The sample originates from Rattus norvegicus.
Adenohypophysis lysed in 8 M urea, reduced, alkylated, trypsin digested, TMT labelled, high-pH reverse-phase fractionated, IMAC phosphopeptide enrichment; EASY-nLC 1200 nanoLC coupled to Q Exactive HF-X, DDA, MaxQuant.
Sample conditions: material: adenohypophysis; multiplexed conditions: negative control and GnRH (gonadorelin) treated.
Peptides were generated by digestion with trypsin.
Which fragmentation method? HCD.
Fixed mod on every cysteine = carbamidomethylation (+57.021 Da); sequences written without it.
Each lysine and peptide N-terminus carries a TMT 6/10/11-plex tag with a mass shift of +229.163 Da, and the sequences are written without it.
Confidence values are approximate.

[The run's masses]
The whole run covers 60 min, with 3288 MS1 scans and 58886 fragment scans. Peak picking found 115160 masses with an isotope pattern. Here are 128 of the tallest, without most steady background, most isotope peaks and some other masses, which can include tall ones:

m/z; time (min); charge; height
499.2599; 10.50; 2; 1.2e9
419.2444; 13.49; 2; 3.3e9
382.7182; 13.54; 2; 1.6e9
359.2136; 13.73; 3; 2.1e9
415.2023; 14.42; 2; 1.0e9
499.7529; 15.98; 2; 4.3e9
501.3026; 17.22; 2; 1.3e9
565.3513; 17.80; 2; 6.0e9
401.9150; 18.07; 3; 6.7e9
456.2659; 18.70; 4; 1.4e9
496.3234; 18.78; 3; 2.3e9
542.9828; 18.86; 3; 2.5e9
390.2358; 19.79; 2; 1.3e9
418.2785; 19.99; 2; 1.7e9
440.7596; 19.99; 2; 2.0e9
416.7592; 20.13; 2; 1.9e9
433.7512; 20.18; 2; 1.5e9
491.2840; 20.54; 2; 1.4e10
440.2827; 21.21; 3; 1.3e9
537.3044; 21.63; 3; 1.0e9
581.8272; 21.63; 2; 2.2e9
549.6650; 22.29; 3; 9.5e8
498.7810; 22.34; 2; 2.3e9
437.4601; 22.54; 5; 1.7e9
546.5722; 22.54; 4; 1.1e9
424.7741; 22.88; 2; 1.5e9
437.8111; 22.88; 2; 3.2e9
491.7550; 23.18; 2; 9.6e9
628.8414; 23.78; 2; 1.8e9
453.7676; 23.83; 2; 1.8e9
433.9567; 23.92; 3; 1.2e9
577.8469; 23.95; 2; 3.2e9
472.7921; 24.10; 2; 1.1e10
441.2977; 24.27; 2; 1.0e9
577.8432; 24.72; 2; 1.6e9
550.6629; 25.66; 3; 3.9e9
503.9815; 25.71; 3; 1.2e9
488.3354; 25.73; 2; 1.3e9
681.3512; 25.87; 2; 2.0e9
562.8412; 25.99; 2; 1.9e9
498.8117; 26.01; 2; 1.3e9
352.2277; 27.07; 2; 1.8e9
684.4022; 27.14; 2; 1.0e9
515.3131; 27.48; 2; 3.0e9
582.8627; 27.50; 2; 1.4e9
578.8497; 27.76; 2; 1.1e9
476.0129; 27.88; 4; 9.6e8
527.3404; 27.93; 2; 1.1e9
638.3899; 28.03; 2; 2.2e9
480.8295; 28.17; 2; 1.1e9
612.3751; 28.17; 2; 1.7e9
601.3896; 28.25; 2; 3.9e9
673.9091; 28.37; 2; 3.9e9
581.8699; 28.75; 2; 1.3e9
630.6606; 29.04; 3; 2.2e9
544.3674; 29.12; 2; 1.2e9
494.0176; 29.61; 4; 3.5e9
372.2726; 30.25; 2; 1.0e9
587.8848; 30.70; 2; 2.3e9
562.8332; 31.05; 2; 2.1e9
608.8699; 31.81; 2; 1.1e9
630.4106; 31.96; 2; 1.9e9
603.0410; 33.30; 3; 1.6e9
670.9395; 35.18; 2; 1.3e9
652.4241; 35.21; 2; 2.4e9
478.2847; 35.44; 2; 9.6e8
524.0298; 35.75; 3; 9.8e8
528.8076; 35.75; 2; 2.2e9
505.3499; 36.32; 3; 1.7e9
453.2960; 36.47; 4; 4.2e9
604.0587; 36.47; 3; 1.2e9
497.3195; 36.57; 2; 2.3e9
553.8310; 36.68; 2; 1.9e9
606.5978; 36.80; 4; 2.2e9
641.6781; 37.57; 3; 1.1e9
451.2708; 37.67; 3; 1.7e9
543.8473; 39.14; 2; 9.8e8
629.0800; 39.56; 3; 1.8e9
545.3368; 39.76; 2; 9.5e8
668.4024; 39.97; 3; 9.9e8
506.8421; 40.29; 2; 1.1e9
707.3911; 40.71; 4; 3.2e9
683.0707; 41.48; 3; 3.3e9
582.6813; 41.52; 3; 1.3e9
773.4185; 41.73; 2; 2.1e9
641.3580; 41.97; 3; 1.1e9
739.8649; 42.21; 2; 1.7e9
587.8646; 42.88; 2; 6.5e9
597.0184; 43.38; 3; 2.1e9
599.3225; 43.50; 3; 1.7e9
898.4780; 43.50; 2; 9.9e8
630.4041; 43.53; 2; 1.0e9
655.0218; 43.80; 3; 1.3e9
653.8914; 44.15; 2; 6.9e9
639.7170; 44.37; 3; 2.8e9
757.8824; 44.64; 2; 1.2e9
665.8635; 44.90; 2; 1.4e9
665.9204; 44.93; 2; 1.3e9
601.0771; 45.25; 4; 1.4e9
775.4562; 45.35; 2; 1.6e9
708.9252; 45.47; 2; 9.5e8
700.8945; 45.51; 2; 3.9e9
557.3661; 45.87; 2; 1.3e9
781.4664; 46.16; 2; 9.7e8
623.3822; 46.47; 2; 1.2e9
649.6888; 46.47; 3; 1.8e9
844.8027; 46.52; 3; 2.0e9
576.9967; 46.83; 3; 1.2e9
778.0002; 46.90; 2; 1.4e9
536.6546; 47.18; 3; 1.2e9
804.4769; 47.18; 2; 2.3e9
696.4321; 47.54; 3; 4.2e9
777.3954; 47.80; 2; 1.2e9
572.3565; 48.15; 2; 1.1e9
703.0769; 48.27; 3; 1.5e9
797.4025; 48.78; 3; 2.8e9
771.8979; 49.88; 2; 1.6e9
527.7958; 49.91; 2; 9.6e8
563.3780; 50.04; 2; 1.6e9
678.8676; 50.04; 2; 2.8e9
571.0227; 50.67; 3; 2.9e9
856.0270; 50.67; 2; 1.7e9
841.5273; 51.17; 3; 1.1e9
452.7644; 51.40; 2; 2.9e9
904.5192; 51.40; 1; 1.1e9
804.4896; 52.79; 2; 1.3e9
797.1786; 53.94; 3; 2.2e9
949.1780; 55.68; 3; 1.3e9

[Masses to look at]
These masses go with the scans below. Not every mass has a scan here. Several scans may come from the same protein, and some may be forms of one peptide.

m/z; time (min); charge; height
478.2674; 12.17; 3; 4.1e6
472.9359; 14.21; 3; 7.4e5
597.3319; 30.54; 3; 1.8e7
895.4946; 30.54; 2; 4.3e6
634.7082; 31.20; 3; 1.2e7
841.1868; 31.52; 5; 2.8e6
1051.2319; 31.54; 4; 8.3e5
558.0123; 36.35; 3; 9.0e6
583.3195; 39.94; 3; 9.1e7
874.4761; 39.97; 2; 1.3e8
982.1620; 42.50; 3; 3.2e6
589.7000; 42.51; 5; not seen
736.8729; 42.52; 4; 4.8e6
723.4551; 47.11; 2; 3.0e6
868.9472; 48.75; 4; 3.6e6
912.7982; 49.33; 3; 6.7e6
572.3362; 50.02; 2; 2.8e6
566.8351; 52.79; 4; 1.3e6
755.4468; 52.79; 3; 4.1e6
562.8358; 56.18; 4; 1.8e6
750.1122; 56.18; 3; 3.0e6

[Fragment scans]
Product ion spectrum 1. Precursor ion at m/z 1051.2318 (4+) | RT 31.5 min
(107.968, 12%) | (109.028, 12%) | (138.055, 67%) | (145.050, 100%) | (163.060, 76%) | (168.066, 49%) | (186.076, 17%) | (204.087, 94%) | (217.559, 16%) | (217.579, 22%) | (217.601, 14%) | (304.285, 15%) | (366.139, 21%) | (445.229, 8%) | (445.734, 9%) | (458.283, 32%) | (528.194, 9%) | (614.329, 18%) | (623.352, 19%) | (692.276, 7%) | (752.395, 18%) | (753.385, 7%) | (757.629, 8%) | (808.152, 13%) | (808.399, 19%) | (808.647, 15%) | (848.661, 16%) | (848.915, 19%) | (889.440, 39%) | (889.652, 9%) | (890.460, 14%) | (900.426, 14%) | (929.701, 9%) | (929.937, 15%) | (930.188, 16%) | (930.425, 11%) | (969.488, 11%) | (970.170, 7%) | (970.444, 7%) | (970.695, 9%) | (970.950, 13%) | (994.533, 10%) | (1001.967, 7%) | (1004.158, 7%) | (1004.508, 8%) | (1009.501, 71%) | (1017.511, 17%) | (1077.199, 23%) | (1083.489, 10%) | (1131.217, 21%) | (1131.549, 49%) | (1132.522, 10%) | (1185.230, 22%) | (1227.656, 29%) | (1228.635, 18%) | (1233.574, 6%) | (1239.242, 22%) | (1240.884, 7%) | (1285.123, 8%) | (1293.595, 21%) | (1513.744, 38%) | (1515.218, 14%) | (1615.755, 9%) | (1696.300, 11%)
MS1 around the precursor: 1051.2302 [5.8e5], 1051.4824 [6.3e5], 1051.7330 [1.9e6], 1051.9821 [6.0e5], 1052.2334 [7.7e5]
Identified fragments: 138.055 -> HexNAc fragment oxonium, 168.066 -> HexNAc-2H2O oxonium, 186.076 -> HexNAc-H2O oxonium, 204.087 -> HexNAc oxonium, 366.139 -> HexHexNAc oxonium, 445.229 -> y(7)++, 445.734 -> y(7)++ isotope, 458.283 -> b(2), 528.194 -> Hex2HexNAc oxonium, 614.329 -> y(10)++, 623.352 -> y(5), 752.395 -> y(6), 808.152 -> Y2++++, 808.399 -> Y2++++ isotope, 808.647 -> Y2++++ 2nd isotope, 848.661 -> Y3++++, 848.915 -> Y3++++ isotope, 929.701 -> Y5++++, 1009.501 -> Y1+++, 1017.511 -> y(8), 1077.199 -> Y2+++, 1131.217 -> Y3+++, 1131.549 -> Y3+++ isotope, 1185.230 -> Y4+++, 1227.656 -> y(10), 1239.242 -> Y5+++, 1513.744 -> Y1++, 1696.300 -> Y3++
Best candidate: LDCRHEN[+1378.4757]NTNLPIQHEFSLTR
Match probability: 0.90
Runners-up: n/a
Protein: Thy-1 membrane glycoprotein (Thy1, P01830)

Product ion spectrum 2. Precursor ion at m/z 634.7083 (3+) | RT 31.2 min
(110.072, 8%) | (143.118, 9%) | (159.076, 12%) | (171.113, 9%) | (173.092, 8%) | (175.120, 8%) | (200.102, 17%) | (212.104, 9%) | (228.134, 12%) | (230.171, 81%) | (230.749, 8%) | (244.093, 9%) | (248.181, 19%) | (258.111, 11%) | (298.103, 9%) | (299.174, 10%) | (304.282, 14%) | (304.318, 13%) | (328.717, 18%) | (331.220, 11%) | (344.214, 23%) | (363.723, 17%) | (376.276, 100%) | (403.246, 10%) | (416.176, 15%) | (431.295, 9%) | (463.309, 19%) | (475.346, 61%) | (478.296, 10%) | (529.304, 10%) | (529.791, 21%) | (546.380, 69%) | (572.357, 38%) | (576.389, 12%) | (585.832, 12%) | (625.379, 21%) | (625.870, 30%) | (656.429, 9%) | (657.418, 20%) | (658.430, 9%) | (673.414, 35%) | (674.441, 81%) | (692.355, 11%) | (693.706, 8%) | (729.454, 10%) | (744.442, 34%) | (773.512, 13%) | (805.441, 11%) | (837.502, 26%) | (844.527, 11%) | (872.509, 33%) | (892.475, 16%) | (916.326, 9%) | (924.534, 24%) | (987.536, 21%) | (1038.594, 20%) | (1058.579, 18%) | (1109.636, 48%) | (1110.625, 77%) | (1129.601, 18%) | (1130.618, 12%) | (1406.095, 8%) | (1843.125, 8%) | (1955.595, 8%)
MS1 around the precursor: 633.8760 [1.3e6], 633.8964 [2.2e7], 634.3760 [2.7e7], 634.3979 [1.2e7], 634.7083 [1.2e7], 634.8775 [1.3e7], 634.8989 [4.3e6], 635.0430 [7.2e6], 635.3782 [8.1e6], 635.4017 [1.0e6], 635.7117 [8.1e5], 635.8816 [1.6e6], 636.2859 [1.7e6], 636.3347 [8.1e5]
Identified fragments: 230.171 -> cleaved tag, 258.111 -> int. N[+0.9840]AA, 299.174 -> int. AVQ, 376.276 -> y(1), 416.176 -> int. TAQN[+0.9840], 475.346 -> y(2), 546.380 -> y(3), 572.357 -> b(3), 656.429 -> y(4)-H2O, 657.418 -> y(4)-NH3, 673.414 -> b(4), 674.441 -> y(4), 744.442 -> b(5), 773.512 -> y(5), 872.509 -> b(6), 987.536 -> b(7), 1058.579 -> b(8), 1129.601 -> b(9)
Best candidate: QTITAQN[+0.9840]AAVQAVK
Match probability: 0.95
Runners-up: n/a
Protein: MICOS complex subunit Mic60 (Immt, Q3KR86)

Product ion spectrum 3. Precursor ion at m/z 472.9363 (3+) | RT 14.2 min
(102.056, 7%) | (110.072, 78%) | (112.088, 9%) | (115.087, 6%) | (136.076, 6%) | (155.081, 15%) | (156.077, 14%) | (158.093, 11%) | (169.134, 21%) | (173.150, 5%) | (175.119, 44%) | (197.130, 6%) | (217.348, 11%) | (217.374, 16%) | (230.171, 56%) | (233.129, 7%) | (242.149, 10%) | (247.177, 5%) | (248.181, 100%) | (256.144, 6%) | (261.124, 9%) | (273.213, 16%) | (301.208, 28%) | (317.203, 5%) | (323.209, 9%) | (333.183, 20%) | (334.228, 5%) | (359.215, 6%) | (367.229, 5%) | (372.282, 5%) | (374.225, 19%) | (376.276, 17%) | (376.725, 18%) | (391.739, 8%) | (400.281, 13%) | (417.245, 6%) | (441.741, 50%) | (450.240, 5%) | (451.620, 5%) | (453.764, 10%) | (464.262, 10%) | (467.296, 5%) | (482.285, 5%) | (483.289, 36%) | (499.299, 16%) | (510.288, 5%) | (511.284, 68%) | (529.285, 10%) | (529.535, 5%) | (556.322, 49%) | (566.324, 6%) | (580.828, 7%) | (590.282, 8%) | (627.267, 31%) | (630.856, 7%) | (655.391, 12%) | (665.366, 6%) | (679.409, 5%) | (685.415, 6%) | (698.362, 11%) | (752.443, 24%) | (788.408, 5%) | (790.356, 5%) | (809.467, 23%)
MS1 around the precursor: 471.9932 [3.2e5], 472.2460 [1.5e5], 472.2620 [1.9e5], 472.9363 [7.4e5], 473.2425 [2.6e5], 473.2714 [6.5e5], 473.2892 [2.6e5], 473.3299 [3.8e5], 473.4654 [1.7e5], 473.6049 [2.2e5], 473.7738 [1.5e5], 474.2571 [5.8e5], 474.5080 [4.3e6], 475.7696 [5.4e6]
Identified fragments: 110.072 -> imm(H), 112.088 -> imm(R-NH3), 155.081 -> int. PG, 158.093 -> y(1)-NH3, 169.134 -> int. PV-CO, 175.119 -> y(1), 197.130 -> int. PV, 230.171 -> cleaved tag, 256.144 -> b(3)++, 317.203 -> b(1), 333.183 -> b(5)++, 374.225 -> b(2), 376.725 -> y(8)++, 453.764 -> y(10)++, 483.289 -> a(3), 499.299 -> y(5), 511.284 -> b(3), 556.322 -> y(6), 655.391 -> y(7), 752.443 -> y(8), 809.467 -> y(9)
Best candidate: SGHPGPVGPAGVR
Match probability: 0.99
Runners-up: n/a
Protein: Collagen alpha-2(I) chain (Col1a2, P02466)

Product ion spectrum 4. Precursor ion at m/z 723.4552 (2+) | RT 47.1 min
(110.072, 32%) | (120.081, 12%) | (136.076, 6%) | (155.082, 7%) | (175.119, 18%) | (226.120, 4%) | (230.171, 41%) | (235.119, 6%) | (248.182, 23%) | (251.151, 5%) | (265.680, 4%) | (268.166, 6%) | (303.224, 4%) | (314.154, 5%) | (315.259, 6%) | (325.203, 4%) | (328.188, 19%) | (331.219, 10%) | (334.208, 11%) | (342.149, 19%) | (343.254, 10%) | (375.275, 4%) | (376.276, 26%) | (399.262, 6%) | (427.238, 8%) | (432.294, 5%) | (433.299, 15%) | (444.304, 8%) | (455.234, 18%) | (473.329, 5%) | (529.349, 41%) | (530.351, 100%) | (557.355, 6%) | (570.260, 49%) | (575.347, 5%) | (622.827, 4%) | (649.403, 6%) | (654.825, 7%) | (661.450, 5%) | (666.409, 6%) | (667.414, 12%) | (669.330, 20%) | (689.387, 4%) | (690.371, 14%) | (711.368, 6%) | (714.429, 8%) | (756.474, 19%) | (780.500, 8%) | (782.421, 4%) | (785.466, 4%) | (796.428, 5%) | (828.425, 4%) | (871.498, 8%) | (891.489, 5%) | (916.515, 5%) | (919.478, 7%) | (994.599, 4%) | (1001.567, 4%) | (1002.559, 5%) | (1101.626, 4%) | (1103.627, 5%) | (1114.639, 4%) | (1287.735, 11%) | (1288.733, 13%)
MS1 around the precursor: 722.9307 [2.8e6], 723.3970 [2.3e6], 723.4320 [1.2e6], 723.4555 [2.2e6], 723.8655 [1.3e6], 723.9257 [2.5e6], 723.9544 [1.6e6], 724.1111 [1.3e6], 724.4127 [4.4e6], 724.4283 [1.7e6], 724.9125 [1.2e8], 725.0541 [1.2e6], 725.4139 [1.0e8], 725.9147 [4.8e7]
Identified fragments: 230.171 -> cleaved tag, 315.259 -> a(1), 343.254 -> b(1), 376.276 -> y(1), 557.355 -> b(3), 661.450 -> y(4), 785.466 -> b(5)
Best candidate: IVDLDSVVK
Match probability: 0.40
Runners-up: n/a
Protein: MICOS complex subunit Mic60 (Immt, Q3KR86), if the peptide is right

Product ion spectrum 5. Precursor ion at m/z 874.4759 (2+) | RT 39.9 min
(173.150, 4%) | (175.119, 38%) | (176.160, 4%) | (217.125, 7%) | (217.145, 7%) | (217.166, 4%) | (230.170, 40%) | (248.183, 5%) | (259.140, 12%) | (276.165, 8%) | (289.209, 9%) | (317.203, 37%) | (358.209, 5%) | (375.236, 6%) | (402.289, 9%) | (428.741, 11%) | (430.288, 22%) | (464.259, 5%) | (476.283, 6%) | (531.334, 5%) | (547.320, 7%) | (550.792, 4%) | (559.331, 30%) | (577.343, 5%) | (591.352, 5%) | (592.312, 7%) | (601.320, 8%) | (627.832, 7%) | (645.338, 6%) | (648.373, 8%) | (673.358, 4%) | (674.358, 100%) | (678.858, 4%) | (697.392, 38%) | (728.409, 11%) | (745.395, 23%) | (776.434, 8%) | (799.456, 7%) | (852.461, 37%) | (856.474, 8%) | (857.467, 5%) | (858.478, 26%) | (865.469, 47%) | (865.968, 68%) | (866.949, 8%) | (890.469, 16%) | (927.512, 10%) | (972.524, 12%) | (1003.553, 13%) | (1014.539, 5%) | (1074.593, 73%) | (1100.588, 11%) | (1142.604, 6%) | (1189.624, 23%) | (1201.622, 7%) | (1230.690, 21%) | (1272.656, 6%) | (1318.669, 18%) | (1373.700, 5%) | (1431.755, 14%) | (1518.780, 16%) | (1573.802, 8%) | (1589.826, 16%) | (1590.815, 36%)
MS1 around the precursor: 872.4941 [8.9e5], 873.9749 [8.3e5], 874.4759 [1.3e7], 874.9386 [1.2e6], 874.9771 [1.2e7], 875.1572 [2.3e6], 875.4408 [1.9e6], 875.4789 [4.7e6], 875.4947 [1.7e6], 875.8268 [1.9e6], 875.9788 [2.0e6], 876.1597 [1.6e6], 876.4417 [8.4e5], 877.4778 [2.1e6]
Identified fragments: 175.119 -> y(1), 230.170 -> cleaved tag, 259.140 -> y(2)-NH3, 276.165 -> y(2), 289.209 -> a(1), 317.203 -> b(1), 358.209 -> y(3)-NH3, 375.236 -> y(3), 402.289 -> a(2), 430.288 -> b(2), 476.283 -> y(4), 531.334 -> a(3), 547.320 -> y(5), 559.331 -> b(3), 648.373 -> y(6), 674.358 -> b(4), 745.395 -> b(5), 776.434 -> y(7), 858.478 -> b(6), 865.469 -> prec-H2O++, 865.968 -> prec-NH3++, 890.469 -> y(8), 972.524 -> b(7), 1003.553 -> y(9), 1074.593 -> y(10), 1100.588 -> b(8), 1189.624 -> y(11), 1201.622 -> b(9), 1272.656 -> b(10), 1318.669 -> y(12), 1373.700 -> b(11), 1431.755 -> y(13)
Best candidate: SLEDALNQTATVTR
Match probability: 0.99
Runners-up: n/a
Protein: MICOS complex subunit Mic60 (Immt, Q3KR86)

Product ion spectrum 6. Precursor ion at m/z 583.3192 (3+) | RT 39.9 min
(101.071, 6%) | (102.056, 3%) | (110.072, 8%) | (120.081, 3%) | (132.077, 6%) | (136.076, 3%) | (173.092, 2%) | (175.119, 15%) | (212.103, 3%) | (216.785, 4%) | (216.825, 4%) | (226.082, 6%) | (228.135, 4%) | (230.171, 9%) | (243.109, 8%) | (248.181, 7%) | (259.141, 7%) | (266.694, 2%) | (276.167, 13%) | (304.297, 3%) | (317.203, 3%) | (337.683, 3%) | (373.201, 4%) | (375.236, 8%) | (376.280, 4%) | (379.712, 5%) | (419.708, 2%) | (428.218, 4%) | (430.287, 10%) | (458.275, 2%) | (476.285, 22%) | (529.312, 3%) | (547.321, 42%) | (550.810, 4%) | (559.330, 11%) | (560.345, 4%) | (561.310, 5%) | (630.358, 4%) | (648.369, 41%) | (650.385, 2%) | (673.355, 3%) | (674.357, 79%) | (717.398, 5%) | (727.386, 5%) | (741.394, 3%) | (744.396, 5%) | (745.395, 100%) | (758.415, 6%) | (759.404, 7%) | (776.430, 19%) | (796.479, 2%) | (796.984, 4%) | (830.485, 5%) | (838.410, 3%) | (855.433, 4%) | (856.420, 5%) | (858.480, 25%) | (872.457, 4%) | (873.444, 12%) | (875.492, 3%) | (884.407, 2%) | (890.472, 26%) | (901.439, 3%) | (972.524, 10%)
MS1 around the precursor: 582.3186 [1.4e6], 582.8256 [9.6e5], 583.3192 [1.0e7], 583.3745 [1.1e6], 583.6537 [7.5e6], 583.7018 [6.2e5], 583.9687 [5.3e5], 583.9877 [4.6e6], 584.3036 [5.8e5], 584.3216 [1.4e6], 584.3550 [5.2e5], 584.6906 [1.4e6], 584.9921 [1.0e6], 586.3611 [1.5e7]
Same neutral mass as scan 5, at another charge and at about the same time. Shared peaks include scan 5's y(1), y(2), y(3), y(4), y(5), y(6), y(7) and y(8).
Identified fragments: 101.071 -> imm(Q), 102.056 -> imm(E), 173.092 -> int. TA, 175.119 -> y(1), 228.135 -> int. LN, 230.171 -> cleaved tag, 243.109 -> int. NQ, 259.141 -> y(2)-NH3, 276.167 -> y(2), 317.203 -> b(1), 375.236 -> y(3), 379.712 -> y(7)-H2O++, 430.287 -> b(2), 458.275 -> y(4)-H2O, 476.285 -> y(4), 529.312 -> y(5)-H2O, 547.321 -> y(5), 559.330 -> b(3), 630.358 -> y(6)-H2O, 648.369 -> y(6), 674.357 -> b(4), 717.398 -> a(5), 727.386 -> b(5)-H2O, 745.395 -> b(5), 758.415 -> y(7)-H2O, 759.404 -> y(7)-NH3, 776.430 -> y(7), 830.485 -> a(6), 858.480 -> b(6), 872.457 -> y(8)-H2O, 873.444 -> y(8)-NH3, 890.472 -> y(8), 972.524 -> b(7)
Best candidate: SLEDALNQTATVTR
Match probability: 0.99
Runners-up: n/a
Protein: MICOS complex subunit Mic60 (Immt, Q3KR86)

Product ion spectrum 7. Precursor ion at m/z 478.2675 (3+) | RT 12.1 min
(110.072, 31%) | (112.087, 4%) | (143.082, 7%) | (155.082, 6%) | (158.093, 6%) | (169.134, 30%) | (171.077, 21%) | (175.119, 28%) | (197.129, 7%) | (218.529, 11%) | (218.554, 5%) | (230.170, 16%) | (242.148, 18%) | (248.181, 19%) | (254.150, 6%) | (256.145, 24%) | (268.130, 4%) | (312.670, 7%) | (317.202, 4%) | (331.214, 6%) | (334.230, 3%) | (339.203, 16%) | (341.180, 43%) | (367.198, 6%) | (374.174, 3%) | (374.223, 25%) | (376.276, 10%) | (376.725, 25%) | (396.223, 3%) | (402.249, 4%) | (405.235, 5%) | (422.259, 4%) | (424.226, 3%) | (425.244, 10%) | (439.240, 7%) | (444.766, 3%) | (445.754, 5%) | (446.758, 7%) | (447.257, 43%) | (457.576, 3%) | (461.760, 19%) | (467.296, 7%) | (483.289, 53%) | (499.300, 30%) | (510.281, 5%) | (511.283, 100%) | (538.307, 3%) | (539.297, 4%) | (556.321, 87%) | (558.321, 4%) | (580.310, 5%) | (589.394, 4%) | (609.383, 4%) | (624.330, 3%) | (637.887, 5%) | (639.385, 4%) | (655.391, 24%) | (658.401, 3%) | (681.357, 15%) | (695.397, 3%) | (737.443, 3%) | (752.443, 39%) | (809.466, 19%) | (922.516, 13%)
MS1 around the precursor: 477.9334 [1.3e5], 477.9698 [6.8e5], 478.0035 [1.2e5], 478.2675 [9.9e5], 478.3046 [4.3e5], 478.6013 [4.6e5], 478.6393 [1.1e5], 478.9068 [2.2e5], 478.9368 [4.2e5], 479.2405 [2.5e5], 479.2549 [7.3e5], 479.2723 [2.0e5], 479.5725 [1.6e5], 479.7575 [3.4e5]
Against scan 3, the neutral mass is about 15.99 Da heavier. The peaks in common include scan 3's b(3)++, y(1), y(5), y(6), y(7), y(8), y(8)++ and y(9). Moved by the same mass, divided by the ion's charge: scan 3's b(5)++ to 341.180, y(10)++ to 461.760.
Identified fragments: 110.072 -> imm(H), 112.087 -> imm(R-NH3), 143.082 -> int. P[+15.9949]G-CO, 155.082 -> int. GP, 158.093 -> y(1)-NH3, 169.134 -> int. PV-CO, 171.077 -> int. P[+15.9949]G, 175.119 -> y(1), 197.129 -> int. PV, 230.170 -> cleaved tag, 254.150 -> int. GPV, 256.145 -> b(3)++, 268.130 -> int. P[+15.9949]GP, 312.670 -> b(4)++, 317.202 -> b(1), 331.214 -> y(3), 341.180 -> b(5)++, 367.198 -> int. P[+15.9949]GPV, 374.223 -> b(2), 376.725 -> y(8)++, 402.249 -> y(4), 405.235 -> y(9)++, 439.240 -> b(7)++, 461.760 -> y(10)++, 483.289 -> a(3), 499.300 -> y(5), 511.283 -> b(3), 539.297 -> y(6)-NH3, 556.321 -> y(6), 580.310 -> b(11)++, 624.330 -> b(4), 655.391 -> y(7), 681.357 -> b(5), 752.443 -> y(8), 809.466 -> y(9), 922.516 -> y(10)
Best candidate: SGHP[+15.9949]GPVGPAGVR
Match probability: 0.90
Runners-up: n/a
Protein: Collagen alpha-2(I) chain (Col1a2, P02466)

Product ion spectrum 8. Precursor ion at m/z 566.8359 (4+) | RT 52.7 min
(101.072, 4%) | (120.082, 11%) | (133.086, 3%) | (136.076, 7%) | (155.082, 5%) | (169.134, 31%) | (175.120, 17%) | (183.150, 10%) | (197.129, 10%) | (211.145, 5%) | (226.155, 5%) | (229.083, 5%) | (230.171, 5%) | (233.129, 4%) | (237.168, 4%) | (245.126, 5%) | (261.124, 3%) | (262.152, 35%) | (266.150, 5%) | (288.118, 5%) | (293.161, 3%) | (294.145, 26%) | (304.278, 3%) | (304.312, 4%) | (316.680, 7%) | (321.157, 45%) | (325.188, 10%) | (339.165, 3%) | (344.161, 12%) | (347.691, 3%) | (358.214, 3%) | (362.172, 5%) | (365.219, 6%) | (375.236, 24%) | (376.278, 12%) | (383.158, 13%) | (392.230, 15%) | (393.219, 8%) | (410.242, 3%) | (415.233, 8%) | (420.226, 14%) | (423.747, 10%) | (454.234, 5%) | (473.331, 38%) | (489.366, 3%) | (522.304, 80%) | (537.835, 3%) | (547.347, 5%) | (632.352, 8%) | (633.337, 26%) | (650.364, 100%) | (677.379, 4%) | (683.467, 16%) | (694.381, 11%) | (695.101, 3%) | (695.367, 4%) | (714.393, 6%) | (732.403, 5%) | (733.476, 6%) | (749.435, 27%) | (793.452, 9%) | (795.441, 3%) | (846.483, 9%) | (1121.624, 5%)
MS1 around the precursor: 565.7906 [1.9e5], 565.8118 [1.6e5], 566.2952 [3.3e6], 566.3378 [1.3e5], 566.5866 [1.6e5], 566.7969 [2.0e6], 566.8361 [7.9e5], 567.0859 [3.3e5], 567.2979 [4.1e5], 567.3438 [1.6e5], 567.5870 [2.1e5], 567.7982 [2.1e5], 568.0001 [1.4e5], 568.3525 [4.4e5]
Identified fragments: 120.082 -> imm(F), 136.076 -> imm(Y), 230.171 -> cleaved tag, 237.168 -> y(2)++, 376.278 -> y(1), 473.331 -> y(2), 547.347 -> b(3), 683.467 -> y(4), 694.381 -> b(4), 793.452 -> b(5), 1121.624 -> b(9)
Best candidate: LFGM[+15.9949]VLGSAPYTVPLPK
Match probability: 0.90
Runners-up: n/a
Protein: MICOS complex subunit Mic60 (Immt, Q3KR86)

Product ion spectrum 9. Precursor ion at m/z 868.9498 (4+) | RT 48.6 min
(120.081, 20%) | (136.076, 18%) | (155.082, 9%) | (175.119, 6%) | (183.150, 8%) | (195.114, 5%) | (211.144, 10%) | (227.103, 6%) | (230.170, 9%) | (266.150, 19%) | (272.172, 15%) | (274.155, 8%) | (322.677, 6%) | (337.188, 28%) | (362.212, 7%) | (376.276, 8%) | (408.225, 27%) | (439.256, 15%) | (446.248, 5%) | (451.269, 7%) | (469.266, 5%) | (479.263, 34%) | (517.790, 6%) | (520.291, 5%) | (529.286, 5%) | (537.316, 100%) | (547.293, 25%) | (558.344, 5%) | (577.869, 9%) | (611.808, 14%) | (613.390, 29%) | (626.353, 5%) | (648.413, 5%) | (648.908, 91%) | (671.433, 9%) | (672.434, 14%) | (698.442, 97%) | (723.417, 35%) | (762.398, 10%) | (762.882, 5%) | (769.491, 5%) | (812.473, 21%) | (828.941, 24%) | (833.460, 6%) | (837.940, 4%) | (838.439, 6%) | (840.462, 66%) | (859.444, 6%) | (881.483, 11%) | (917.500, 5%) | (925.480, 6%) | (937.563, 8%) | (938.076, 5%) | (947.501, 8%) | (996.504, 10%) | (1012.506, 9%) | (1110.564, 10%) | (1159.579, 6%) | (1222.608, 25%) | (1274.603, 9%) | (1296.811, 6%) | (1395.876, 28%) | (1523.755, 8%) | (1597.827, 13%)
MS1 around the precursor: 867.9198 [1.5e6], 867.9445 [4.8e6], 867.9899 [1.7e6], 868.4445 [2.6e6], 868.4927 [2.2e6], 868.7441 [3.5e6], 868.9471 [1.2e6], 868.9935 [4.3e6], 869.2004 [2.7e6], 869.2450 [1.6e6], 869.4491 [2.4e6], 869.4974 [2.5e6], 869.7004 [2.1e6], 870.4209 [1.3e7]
Identified fragments: 120.081 -> imm(F), 136.076 -> imm(Y), 175.119 -> y(1), 230.170 -> cleaved tag, 362.212 -> y(7)++, 446.248 -> b(2), 529.286 -> b(3)-H2O, 547.293 -> b(3), 611.808 -> y(12)++, 723.417 -> y(7), 812.473 -> a(6), 840.462 -> b(6), 881.483 -> y(9), 996.504 -> y(10), 1222.608 -> y(12), 1523.755 -> y(15)
Best candidate: SETPPVPPPPPYLANYPGFPEN[+0.9840]GTPGPPISR
Match probability: 0.90
Runners-up: n/a
Protein: Protein PRRC2A (Prrc2a, Q6MG48)

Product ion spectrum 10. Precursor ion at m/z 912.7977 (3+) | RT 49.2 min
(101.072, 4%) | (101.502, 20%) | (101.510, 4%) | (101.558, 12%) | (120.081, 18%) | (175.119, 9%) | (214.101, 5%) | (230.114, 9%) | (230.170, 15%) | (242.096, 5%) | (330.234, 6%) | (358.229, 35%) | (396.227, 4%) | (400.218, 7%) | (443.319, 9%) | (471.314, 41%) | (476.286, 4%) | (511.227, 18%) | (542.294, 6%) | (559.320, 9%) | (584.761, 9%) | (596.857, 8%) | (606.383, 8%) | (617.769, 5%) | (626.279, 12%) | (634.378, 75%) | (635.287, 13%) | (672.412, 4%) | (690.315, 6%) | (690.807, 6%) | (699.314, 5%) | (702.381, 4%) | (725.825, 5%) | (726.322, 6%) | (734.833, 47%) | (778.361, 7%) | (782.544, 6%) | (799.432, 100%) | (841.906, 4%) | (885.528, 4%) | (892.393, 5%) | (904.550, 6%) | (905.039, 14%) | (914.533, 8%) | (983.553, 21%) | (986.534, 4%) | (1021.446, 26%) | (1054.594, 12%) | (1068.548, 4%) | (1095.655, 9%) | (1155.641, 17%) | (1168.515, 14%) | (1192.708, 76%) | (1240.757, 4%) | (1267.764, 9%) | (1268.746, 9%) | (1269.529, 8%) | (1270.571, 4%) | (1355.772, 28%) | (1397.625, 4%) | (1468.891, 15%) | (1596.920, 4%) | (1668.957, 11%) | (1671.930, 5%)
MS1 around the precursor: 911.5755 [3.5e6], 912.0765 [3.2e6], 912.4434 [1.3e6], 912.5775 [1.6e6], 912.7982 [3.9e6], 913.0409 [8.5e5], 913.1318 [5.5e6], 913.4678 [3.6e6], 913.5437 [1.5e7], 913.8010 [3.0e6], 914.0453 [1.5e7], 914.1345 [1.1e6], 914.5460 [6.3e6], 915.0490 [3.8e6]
Identified fragments: 101.072 -> imm(Q), 120.081 -> imm(F), 175.119 -> y(1), 230.170 -> cleaved tag, 400.218 -> y(7)++, 476.286 -> y(4), 702.381 -> y(6), 778.361 -> b(5), 799.432 -> y(7), 983.553 -> y(9), 1021.446 -> b(7), 1054.594 -> y(10), 1155.641 -> y(11), 1168.515 -> b(8), 1397.625 -> b(10)
Best candidate: VSCSDNEFTQALTAAIPPESLTR
Match probability: 0.99
Runners-up: n/a
Protein: MICOS complex subunit Mic60 (Immt, Q3KR86)
Further peaks fit a co-eluting peptide: QIYPPINVLPSLSR [z=2] - 471.314 -> b(2), 559.320 -> y(5), 634.378 -> b(3), 1095.655 -> y(10), 1192.708 -> y(11), 1267.764 -> b(9), 1355.772 -> y(12)

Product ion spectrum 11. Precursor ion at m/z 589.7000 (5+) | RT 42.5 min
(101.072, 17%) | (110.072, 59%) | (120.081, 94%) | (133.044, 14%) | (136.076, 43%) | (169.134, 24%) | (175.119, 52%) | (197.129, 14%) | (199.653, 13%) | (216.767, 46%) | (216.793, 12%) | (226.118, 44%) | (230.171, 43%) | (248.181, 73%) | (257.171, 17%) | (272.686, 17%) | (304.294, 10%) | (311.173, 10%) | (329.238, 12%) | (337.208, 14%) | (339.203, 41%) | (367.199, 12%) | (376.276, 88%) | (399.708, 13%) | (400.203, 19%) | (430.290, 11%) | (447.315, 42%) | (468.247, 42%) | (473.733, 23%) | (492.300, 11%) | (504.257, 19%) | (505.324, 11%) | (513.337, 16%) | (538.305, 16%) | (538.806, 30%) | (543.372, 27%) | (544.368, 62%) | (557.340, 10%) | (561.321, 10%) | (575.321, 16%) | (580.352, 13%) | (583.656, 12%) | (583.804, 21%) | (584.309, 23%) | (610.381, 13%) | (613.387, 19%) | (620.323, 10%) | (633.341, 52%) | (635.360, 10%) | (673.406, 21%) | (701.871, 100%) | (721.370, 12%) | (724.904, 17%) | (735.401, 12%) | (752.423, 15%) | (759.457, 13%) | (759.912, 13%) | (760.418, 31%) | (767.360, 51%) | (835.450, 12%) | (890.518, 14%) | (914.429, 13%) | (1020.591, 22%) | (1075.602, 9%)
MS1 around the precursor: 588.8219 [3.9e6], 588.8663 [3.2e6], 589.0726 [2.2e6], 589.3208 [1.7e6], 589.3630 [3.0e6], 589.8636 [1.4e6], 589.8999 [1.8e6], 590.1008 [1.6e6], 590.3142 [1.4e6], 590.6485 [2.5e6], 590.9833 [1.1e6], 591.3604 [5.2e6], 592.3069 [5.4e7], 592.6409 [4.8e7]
Identified fragments: 101.072 -> imm(Q), 120.081 -> imm(F), 133.044 -> imm(C(cam)), 136.076 -> imm(Y), 230.171 -> cleaved tag, 272.686 -> y(3)++, 311.173 -> int. PVN, 329.238 -> b(1), 376.276 -> y(1), 430.290 -> y(2)-NH3, 447.315 -> y(2), 492.300 -> b(2), 544.368 -> y(3), 759.457 -> y(5), 767.360 -> b(4), 914.429 -> b(5)
Best candidate: VYCDFSTGETCIQAQPVNTPAK
Match probability: 0.90
Runners-up: n/a
Protein: Collagen alpha-2(I) chain (Col1a2, P02466)

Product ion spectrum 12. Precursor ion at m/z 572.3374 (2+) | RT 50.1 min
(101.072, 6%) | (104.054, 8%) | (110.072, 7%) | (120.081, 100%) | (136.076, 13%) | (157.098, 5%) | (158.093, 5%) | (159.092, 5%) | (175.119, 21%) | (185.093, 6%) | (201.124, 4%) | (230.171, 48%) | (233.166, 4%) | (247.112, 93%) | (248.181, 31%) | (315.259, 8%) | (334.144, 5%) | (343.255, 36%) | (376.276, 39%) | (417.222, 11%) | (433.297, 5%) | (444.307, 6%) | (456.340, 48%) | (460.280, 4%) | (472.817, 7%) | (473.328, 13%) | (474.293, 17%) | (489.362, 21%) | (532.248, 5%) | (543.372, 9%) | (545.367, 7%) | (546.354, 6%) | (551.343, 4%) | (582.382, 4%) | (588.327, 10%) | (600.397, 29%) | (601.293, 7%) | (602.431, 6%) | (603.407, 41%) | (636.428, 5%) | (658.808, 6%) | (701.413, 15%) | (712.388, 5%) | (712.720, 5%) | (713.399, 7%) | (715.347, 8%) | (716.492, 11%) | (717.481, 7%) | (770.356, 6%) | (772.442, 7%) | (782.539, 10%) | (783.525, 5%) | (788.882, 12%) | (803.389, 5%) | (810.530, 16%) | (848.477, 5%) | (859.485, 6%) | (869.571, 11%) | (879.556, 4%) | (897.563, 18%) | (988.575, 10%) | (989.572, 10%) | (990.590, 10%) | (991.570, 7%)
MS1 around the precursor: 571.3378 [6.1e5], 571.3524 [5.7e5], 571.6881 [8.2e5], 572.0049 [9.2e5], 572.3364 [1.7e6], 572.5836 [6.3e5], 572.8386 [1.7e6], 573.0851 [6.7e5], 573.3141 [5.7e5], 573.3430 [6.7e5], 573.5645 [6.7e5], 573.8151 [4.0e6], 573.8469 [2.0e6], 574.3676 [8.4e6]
Identified fragments: 104.054 -> imm(M), 230.171 -> cleaved tag, 247.112 -> y(2), 315.259 -> a(1), 334.144 -> y(3), 343.255 -> b(1), 456.340 -> b(2), 543.372 -> b(3), 582.382 -> b(4)-H2O, 600.397 -> b(4), 782.539 -> a(6), 810.530 -> b(6), 869.571 -> a(7), 879.556 -> b(7)-H2O, 897.563 -> b(7)
Best candidate: LISGPLSPM
Match probability: 0.99
Runners-up: n/a
Protein: Protein PRRC2A (Prrc2a, Q6MG48)

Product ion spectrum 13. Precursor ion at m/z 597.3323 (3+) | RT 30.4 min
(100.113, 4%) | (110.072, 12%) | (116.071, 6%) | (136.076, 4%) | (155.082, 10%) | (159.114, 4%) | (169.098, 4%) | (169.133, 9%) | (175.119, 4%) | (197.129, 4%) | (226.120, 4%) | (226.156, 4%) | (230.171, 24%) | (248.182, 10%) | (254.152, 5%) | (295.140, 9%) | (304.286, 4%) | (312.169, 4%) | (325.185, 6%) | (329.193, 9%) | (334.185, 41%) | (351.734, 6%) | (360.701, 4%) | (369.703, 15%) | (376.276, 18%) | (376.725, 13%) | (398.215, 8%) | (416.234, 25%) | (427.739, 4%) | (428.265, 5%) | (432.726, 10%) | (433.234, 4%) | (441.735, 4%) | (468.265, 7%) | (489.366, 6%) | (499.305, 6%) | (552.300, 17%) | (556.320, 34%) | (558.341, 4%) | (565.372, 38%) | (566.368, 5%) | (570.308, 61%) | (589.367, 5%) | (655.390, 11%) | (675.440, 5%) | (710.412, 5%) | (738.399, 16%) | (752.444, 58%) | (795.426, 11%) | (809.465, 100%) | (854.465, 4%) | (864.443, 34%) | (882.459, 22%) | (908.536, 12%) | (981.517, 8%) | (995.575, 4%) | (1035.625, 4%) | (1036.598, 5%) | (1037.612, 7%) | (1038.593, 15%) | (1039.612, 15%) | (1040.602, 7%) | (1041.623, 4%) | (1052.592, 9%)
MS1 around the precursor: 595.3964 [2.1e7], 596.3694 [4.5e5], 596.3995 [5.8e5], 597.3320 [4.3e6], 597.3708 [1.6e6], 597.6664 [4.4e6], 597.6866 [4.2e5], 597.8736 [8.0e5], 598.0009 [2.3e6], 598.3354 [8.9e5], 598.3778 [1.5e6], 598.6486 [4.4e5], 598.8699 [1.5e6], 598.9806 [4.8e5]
Identified fragments: 155.082 -> int. PG, 169.098 -> int. PA, 169.133 -> int. PV-CO, 175.119 -> y(1), 197.129 -> int. PV, 226.120 -> int. GPA, 230.171 -> cleaved tag, 254.152 -> int. VGP, 312.169 -> y(3)-NH3, 325.185 -> int. PVGA, 329.193 -> y(3), 376.725 -> y(8)++, 416.234 -> b(2), 428.265 -> y(4), 499.305 -> y(5), 552.300 -> b(4)-H2O, 556.320 -> y(6), 570.308 -> b(4), 655.390 -> y(7), 738.399 -> b(6), 752.444 -> y(8), 795.426 -> b(7), 809.465 -> y(9), 854.465 -> a(8), 864.443 -> b(8)-H2O, 882.459 -> b(8), 908.536 -> y(10), 981.517 -> b(9), 995.575 -> y(11), 1052.592 -> y(12)
Best candidate: GEPGPAGSVGPVGAVGPR
Match probability: 0.99
Runners-up: n/a
Protein: Collagen alpha-2(I) chain (Col1a2, P02466)

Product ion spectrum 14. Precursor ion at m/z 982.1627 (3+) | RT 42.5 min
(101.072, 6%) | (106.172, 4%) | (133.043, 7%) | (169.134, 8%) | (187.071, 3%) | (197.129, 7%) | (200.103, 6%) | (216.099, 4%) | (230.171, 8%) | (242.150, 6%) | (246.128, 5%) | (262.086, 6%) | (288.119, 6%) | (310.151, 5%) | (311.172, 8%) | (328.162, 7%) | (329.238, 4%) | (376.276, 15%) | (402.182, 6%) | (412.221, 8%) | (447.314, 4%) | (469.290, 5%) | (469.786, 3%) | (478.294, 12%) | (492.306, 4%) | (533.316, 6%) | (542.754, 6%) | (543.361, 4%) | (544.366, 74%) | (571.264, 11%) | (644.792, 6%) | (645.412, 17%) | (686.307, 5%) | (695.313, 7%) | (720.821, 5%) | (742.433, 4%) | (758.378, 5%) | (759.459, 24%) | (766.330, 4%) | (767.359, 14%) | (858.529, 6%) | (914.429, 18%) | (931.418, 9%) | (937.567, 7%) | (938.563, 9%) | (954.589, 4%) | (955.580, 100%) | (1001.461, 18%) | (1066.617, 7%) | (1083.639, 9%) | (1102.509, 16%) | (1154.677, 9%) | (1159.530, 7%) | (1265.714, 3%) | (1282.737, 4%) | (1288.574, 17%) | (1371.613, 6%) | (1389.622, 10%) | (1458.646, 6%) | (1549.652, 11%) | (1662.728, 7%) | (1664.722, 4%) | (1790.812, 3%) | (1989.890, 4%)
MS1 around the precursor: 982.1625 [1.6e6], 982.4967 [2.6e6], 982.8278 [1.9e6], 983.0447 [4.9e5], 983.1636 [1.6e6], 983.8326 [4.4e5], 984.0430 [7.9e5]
The same neutral mass as scan 11, in a different charge state and at about the same time. The peaks in common include scan 11's b(1), b(2), b(4), b(5), y(1), y(2), y(3) and y(5).
Identified fragments: 101.072 -> imm(Q), 133.043 -> imm(C(cam)), 169.134 -> int. PV-CO, 187.071 -> int. GE, 197.129 -> int. PV, 200.103 -> int. QA, 216.099 -> int. NT, 230.171 -> cleaved tag, 242.150 -> int. IQ, 262.086 -> int. TC, 288.119 -> int. TGE, 311.172 -> int. PVN, 328.162 -> int. QAQ, 329.238 -> b(1), 376.276 -> y(1), 402.182 -> int. CIQ, 412.221 -> int. PVNT, 447.314 -> y(2), 469.290 -> y(7)-H2O++, 478.294 -> y(7)++, 492.306 -> b(2), 533.316 -> y(8)-H2O++, 544.366 -> y(3), 645.412 -> y(4), 742.433 -> y(5)-NH3, 759.459 -> y(5), 767.359 -> b(4), 858.529 -> y(6), 914.429 -> b(5), 937.567 -> y(7)-H2O, 955.580 -> y(7), 1001.461 -> b(6), 1066.617 -> y(8)-NH3, 1083.639 -> y(8), 1102.509 -> b(7), 1154.677 -> y(9), 1159.530 -> b(8), 1265.714 -> y(10)-NH3, 1282.737 -> y(10), 1288.574 -> b(9), 1371.613 -> b(10)-H2O, 1389.622 -> b(10), 1549.652 -> b(11), 1662.728 -> b(12), 1989.890 -> b(15)
Best candidate: VYCDFSTGETCIQAQPVNTPAK
Match probability: 0.99
Runners-up: n/a
Protein: Collagen alpha-2(I) chain (Col1a2, P02466)

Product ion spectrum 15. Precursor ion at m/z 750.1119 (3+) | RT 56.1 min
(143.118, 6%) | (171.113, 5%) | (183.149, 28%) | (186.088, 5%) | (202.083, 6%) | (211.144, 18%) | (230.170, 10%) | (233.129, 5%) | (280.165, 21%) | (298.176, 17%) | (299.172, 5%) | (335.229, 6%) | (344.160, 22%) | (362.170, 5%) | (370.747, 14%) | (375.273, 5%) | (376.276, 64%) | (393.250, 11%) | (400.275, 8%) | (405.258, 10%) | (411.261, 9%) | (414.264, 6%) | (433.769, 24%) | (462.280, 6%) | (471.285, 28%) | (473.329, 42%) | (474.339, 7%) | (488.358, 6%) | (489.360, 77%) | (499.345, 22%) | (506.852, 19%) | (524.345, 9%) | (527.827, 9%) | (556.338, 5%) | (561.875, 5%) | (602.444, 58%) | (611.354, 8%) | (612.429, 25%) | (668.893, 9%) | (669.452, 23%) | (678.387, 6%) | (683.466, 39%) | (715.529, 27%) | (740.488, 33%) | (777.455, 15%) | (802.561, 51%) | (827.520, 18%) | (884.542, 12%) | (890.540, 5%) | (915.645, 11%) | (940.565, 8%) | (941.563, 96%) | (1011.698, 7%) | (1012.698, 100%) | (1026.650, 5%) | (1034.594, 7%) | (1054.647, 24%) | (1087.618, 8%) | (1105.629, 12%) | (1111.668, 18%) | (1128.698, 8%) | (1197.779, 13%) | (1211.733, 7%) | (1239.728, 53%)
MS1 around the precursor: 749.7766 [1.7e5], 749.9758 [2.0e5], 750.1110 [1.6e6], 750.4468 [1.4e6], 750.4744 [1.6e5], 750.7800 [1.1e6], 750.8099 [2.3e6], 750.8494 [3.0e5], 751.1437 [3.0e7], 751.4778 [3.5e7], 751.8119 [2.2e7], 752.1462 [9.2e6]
Relative to scan 8, the neutral mass is about 16.00 Da lighter. Recurring here: that scan's y(1), y(2) and y(4). Moved by the same mass: that scan's b(4) to 678.387, b(5) to 777.455, b(9) to 1105.629.
Identified fragments: 230.170 -> cleaved tag, 376.276 -> y(1), 473.329 -> y(2), 678.387 -> b(4), 683.466 -> y(4), 777.455 -> b(5), 890.540 -> b(6), 1034.594 -> b(8), 1087.618 -> b(9)-H2O, 1105.629 -> b(9)
Best candidate: LFGMVLGSAPYTVPLPK
Match probability: 0.99
Runners-up: n/a
Protein: MICOS complex subunit Mic60 (Immt, Q3KR86)

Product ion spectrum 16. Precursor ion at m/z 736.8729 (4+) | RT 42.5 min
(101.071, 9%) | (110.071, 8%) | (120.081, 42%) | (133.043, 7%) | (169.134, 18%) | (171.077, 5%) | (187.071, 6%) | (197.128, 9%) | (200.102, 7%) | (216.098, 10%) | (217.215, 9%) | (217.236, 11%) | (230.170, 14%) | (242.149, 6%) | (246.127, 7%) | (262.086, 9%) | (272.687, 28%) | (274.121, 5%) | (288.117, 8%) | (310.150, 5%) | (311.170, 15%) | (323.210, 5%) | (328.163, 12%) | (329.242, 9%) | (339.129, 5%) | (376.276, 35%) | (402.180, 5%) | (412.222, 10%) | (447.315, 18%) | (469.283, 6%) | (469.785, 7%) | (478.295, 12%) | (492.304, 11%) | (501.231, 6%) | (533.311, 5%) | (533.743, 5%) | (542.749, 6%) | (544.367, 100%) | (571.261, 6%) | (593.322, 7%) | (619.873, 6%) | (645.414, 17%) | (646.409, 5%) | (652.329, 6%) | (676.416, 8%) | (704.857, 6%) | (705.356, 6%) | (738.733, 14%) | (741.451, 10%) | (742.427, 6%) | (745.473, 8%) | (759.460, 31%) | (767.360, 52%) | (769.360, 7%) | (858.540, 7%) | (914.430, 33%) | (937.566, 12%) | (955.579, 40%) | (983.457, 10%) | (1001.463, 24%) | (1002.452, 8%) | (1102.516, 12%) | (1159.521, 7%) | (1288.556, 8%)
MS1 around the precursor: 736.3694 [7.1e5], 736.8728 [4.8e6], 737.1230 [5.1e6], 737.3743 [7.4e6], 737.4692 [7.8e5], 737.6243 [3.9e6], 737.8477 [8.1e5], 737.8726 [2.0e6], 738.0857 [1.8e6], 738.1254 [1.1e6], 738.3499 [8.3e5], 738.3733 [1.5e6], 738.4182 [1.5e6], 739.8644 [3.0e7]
Same neutral mass as scan 11, at another charge and at about the same time. Shared peaks include scan 11's b(2), b(4), b(5), y(1), y(2), y(3), y(3)++ and y(5).
Identified fragments: 101.071 -> imm(Q), 120.081 -> imm(F), 133.043 -> imm(C(cam)), 169.134 -> int. PV-CO, 187.071 -> int. GE, 197.128 -> int. PV, 200.102 -> int. QA, 216.098 -> int. NT, 230.170 -> cleaved tag, 242.149 -> int. IQ, 246.127 -> int. CI-CO, 262.086 -> int. TC, 272.687 -> y(3)++, 274.121 -> int. CI, 311.170 -> int. PVN, 323.210 -> y(4)++, 328.163 -> int. QAQ, 329.242 -> b(1), 376.276 -> y(1), 402.180 -> int. CIQ, 412.222 -> int. PVNT, 447.315 -> y(2), 469.283 -> y(7)-H2O++, 469.785 -> y(7)-NH3++, 478.295 -> y(7)++, 492.304 -> b(2), 533.311 -> y(8)-H2O++, 544.367 -> y(3), 645.414 -> y(4), 652.329 -> b(3), 741.451 -> y(5)-H2O, 742.427 -> y(5)-NH3, 759.460 -> y(5), 767.360 -> b(4), 914.430 -> b(5), 937.566 -> y(7)-H2O, 955.579 -> y(7), 983.457 -> b(6)-H2O, 1001.463 -> b(6), 1102.516 -> b(7), 1159.521 -> b(8)
Best candidate: VYCDFSTGETCIQAQPVNTPAK
Match probability: 0.99
Runners-up: n/a
Protein: Collagen alpha-2(I) chain (Col1a2, P02466)

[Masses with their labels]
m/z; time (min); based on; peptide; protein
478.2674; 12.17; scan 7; SGHP[+15.9949]GPVGPAGVR; Col1a2
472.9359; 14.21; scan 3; SGHPGPVGPAGVR; Col1a2
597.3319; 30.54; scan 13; GEPGPAGSVGPVGAVGPR; Col1a2
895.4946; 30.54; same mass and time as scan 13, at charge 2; GEPGPAGSVGPVGAVGPR; Col1a2
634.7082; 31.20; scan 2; QTITAQN[+0.9840]AAVQAVK; Immt
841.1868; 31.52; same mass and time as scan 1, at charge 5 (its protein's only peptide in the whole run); LDCRHEN[+1378.4757]NTNLPIQHEFSLTR; Thy1 (rests on one peptide)
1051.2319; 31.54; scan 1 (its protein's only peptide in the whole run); LDCRHEN[+1378.4757]NTNLPIQHEFSLTR; Thy1 (rests on one peptide)
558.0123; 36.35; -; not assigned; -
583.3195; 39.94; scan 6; SLEDALNQTATVTR; Immt
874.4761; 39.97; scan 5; SLEDALNQTATVTR; Immt
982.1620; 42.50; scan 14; VYCDFSTGETCIQAQPVNTPAK; Col1a2
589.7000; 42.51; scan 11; VYCDFSTGETCIQAQPVNTPAK; Col1a2
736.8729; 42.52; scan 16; VYCDFSTGETCIQAQPVNTPAK; Col1a2
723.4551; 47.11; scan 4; IVDLDSVVK (only a guess); Immt, if the peptide is right
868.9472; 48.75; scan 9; SETPPVPPPPPYLANYPGFPEN[+0.9840]GTPGPPISR; Prrc2a
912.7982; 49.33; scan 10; VSCSDNEFTQALTAAIPPESLTR; Immt
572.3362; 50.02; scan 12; LISGPLSPM; Prrc2a
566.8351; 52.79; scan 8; LFGM[+15.9949]VLGSAPYTVPLPK; Immt
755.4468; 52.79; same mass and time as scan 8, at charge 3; LFGM[+15.9949]VLGSAPYTVPLPK; Immt
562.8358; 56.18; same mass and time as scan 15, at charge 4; LFGMVLGSAPYTVPLPK; Immt
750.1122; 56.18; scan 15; LFGMVLGSAPYTVPLPK; Immt

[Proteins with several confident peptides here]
- Scans 2, 5, 6, 8, 10 and 15: 4 peptides of MICOS complex subunit Mic60 (Immt, Q3KR86). These scans cover residues 85-101, 175-202 and 553-575 of its 609 residues. Scan 4 may belong here too.
- Scans 3, 7, 11, 13, 14 and 16: 3 peptides of Collagen alpha-2(I) chain (Col1a2, P02466). These scans cover residues 985-1002, 1074-1086 and 1199-1220 of its 1372 residues.
- Scans 9 and 12: 2 peptides of Protein PRRC2A (Prrc2a, Q6MG48). These scans cover residues 824-854 and 1216-1224 of its 2161 residues.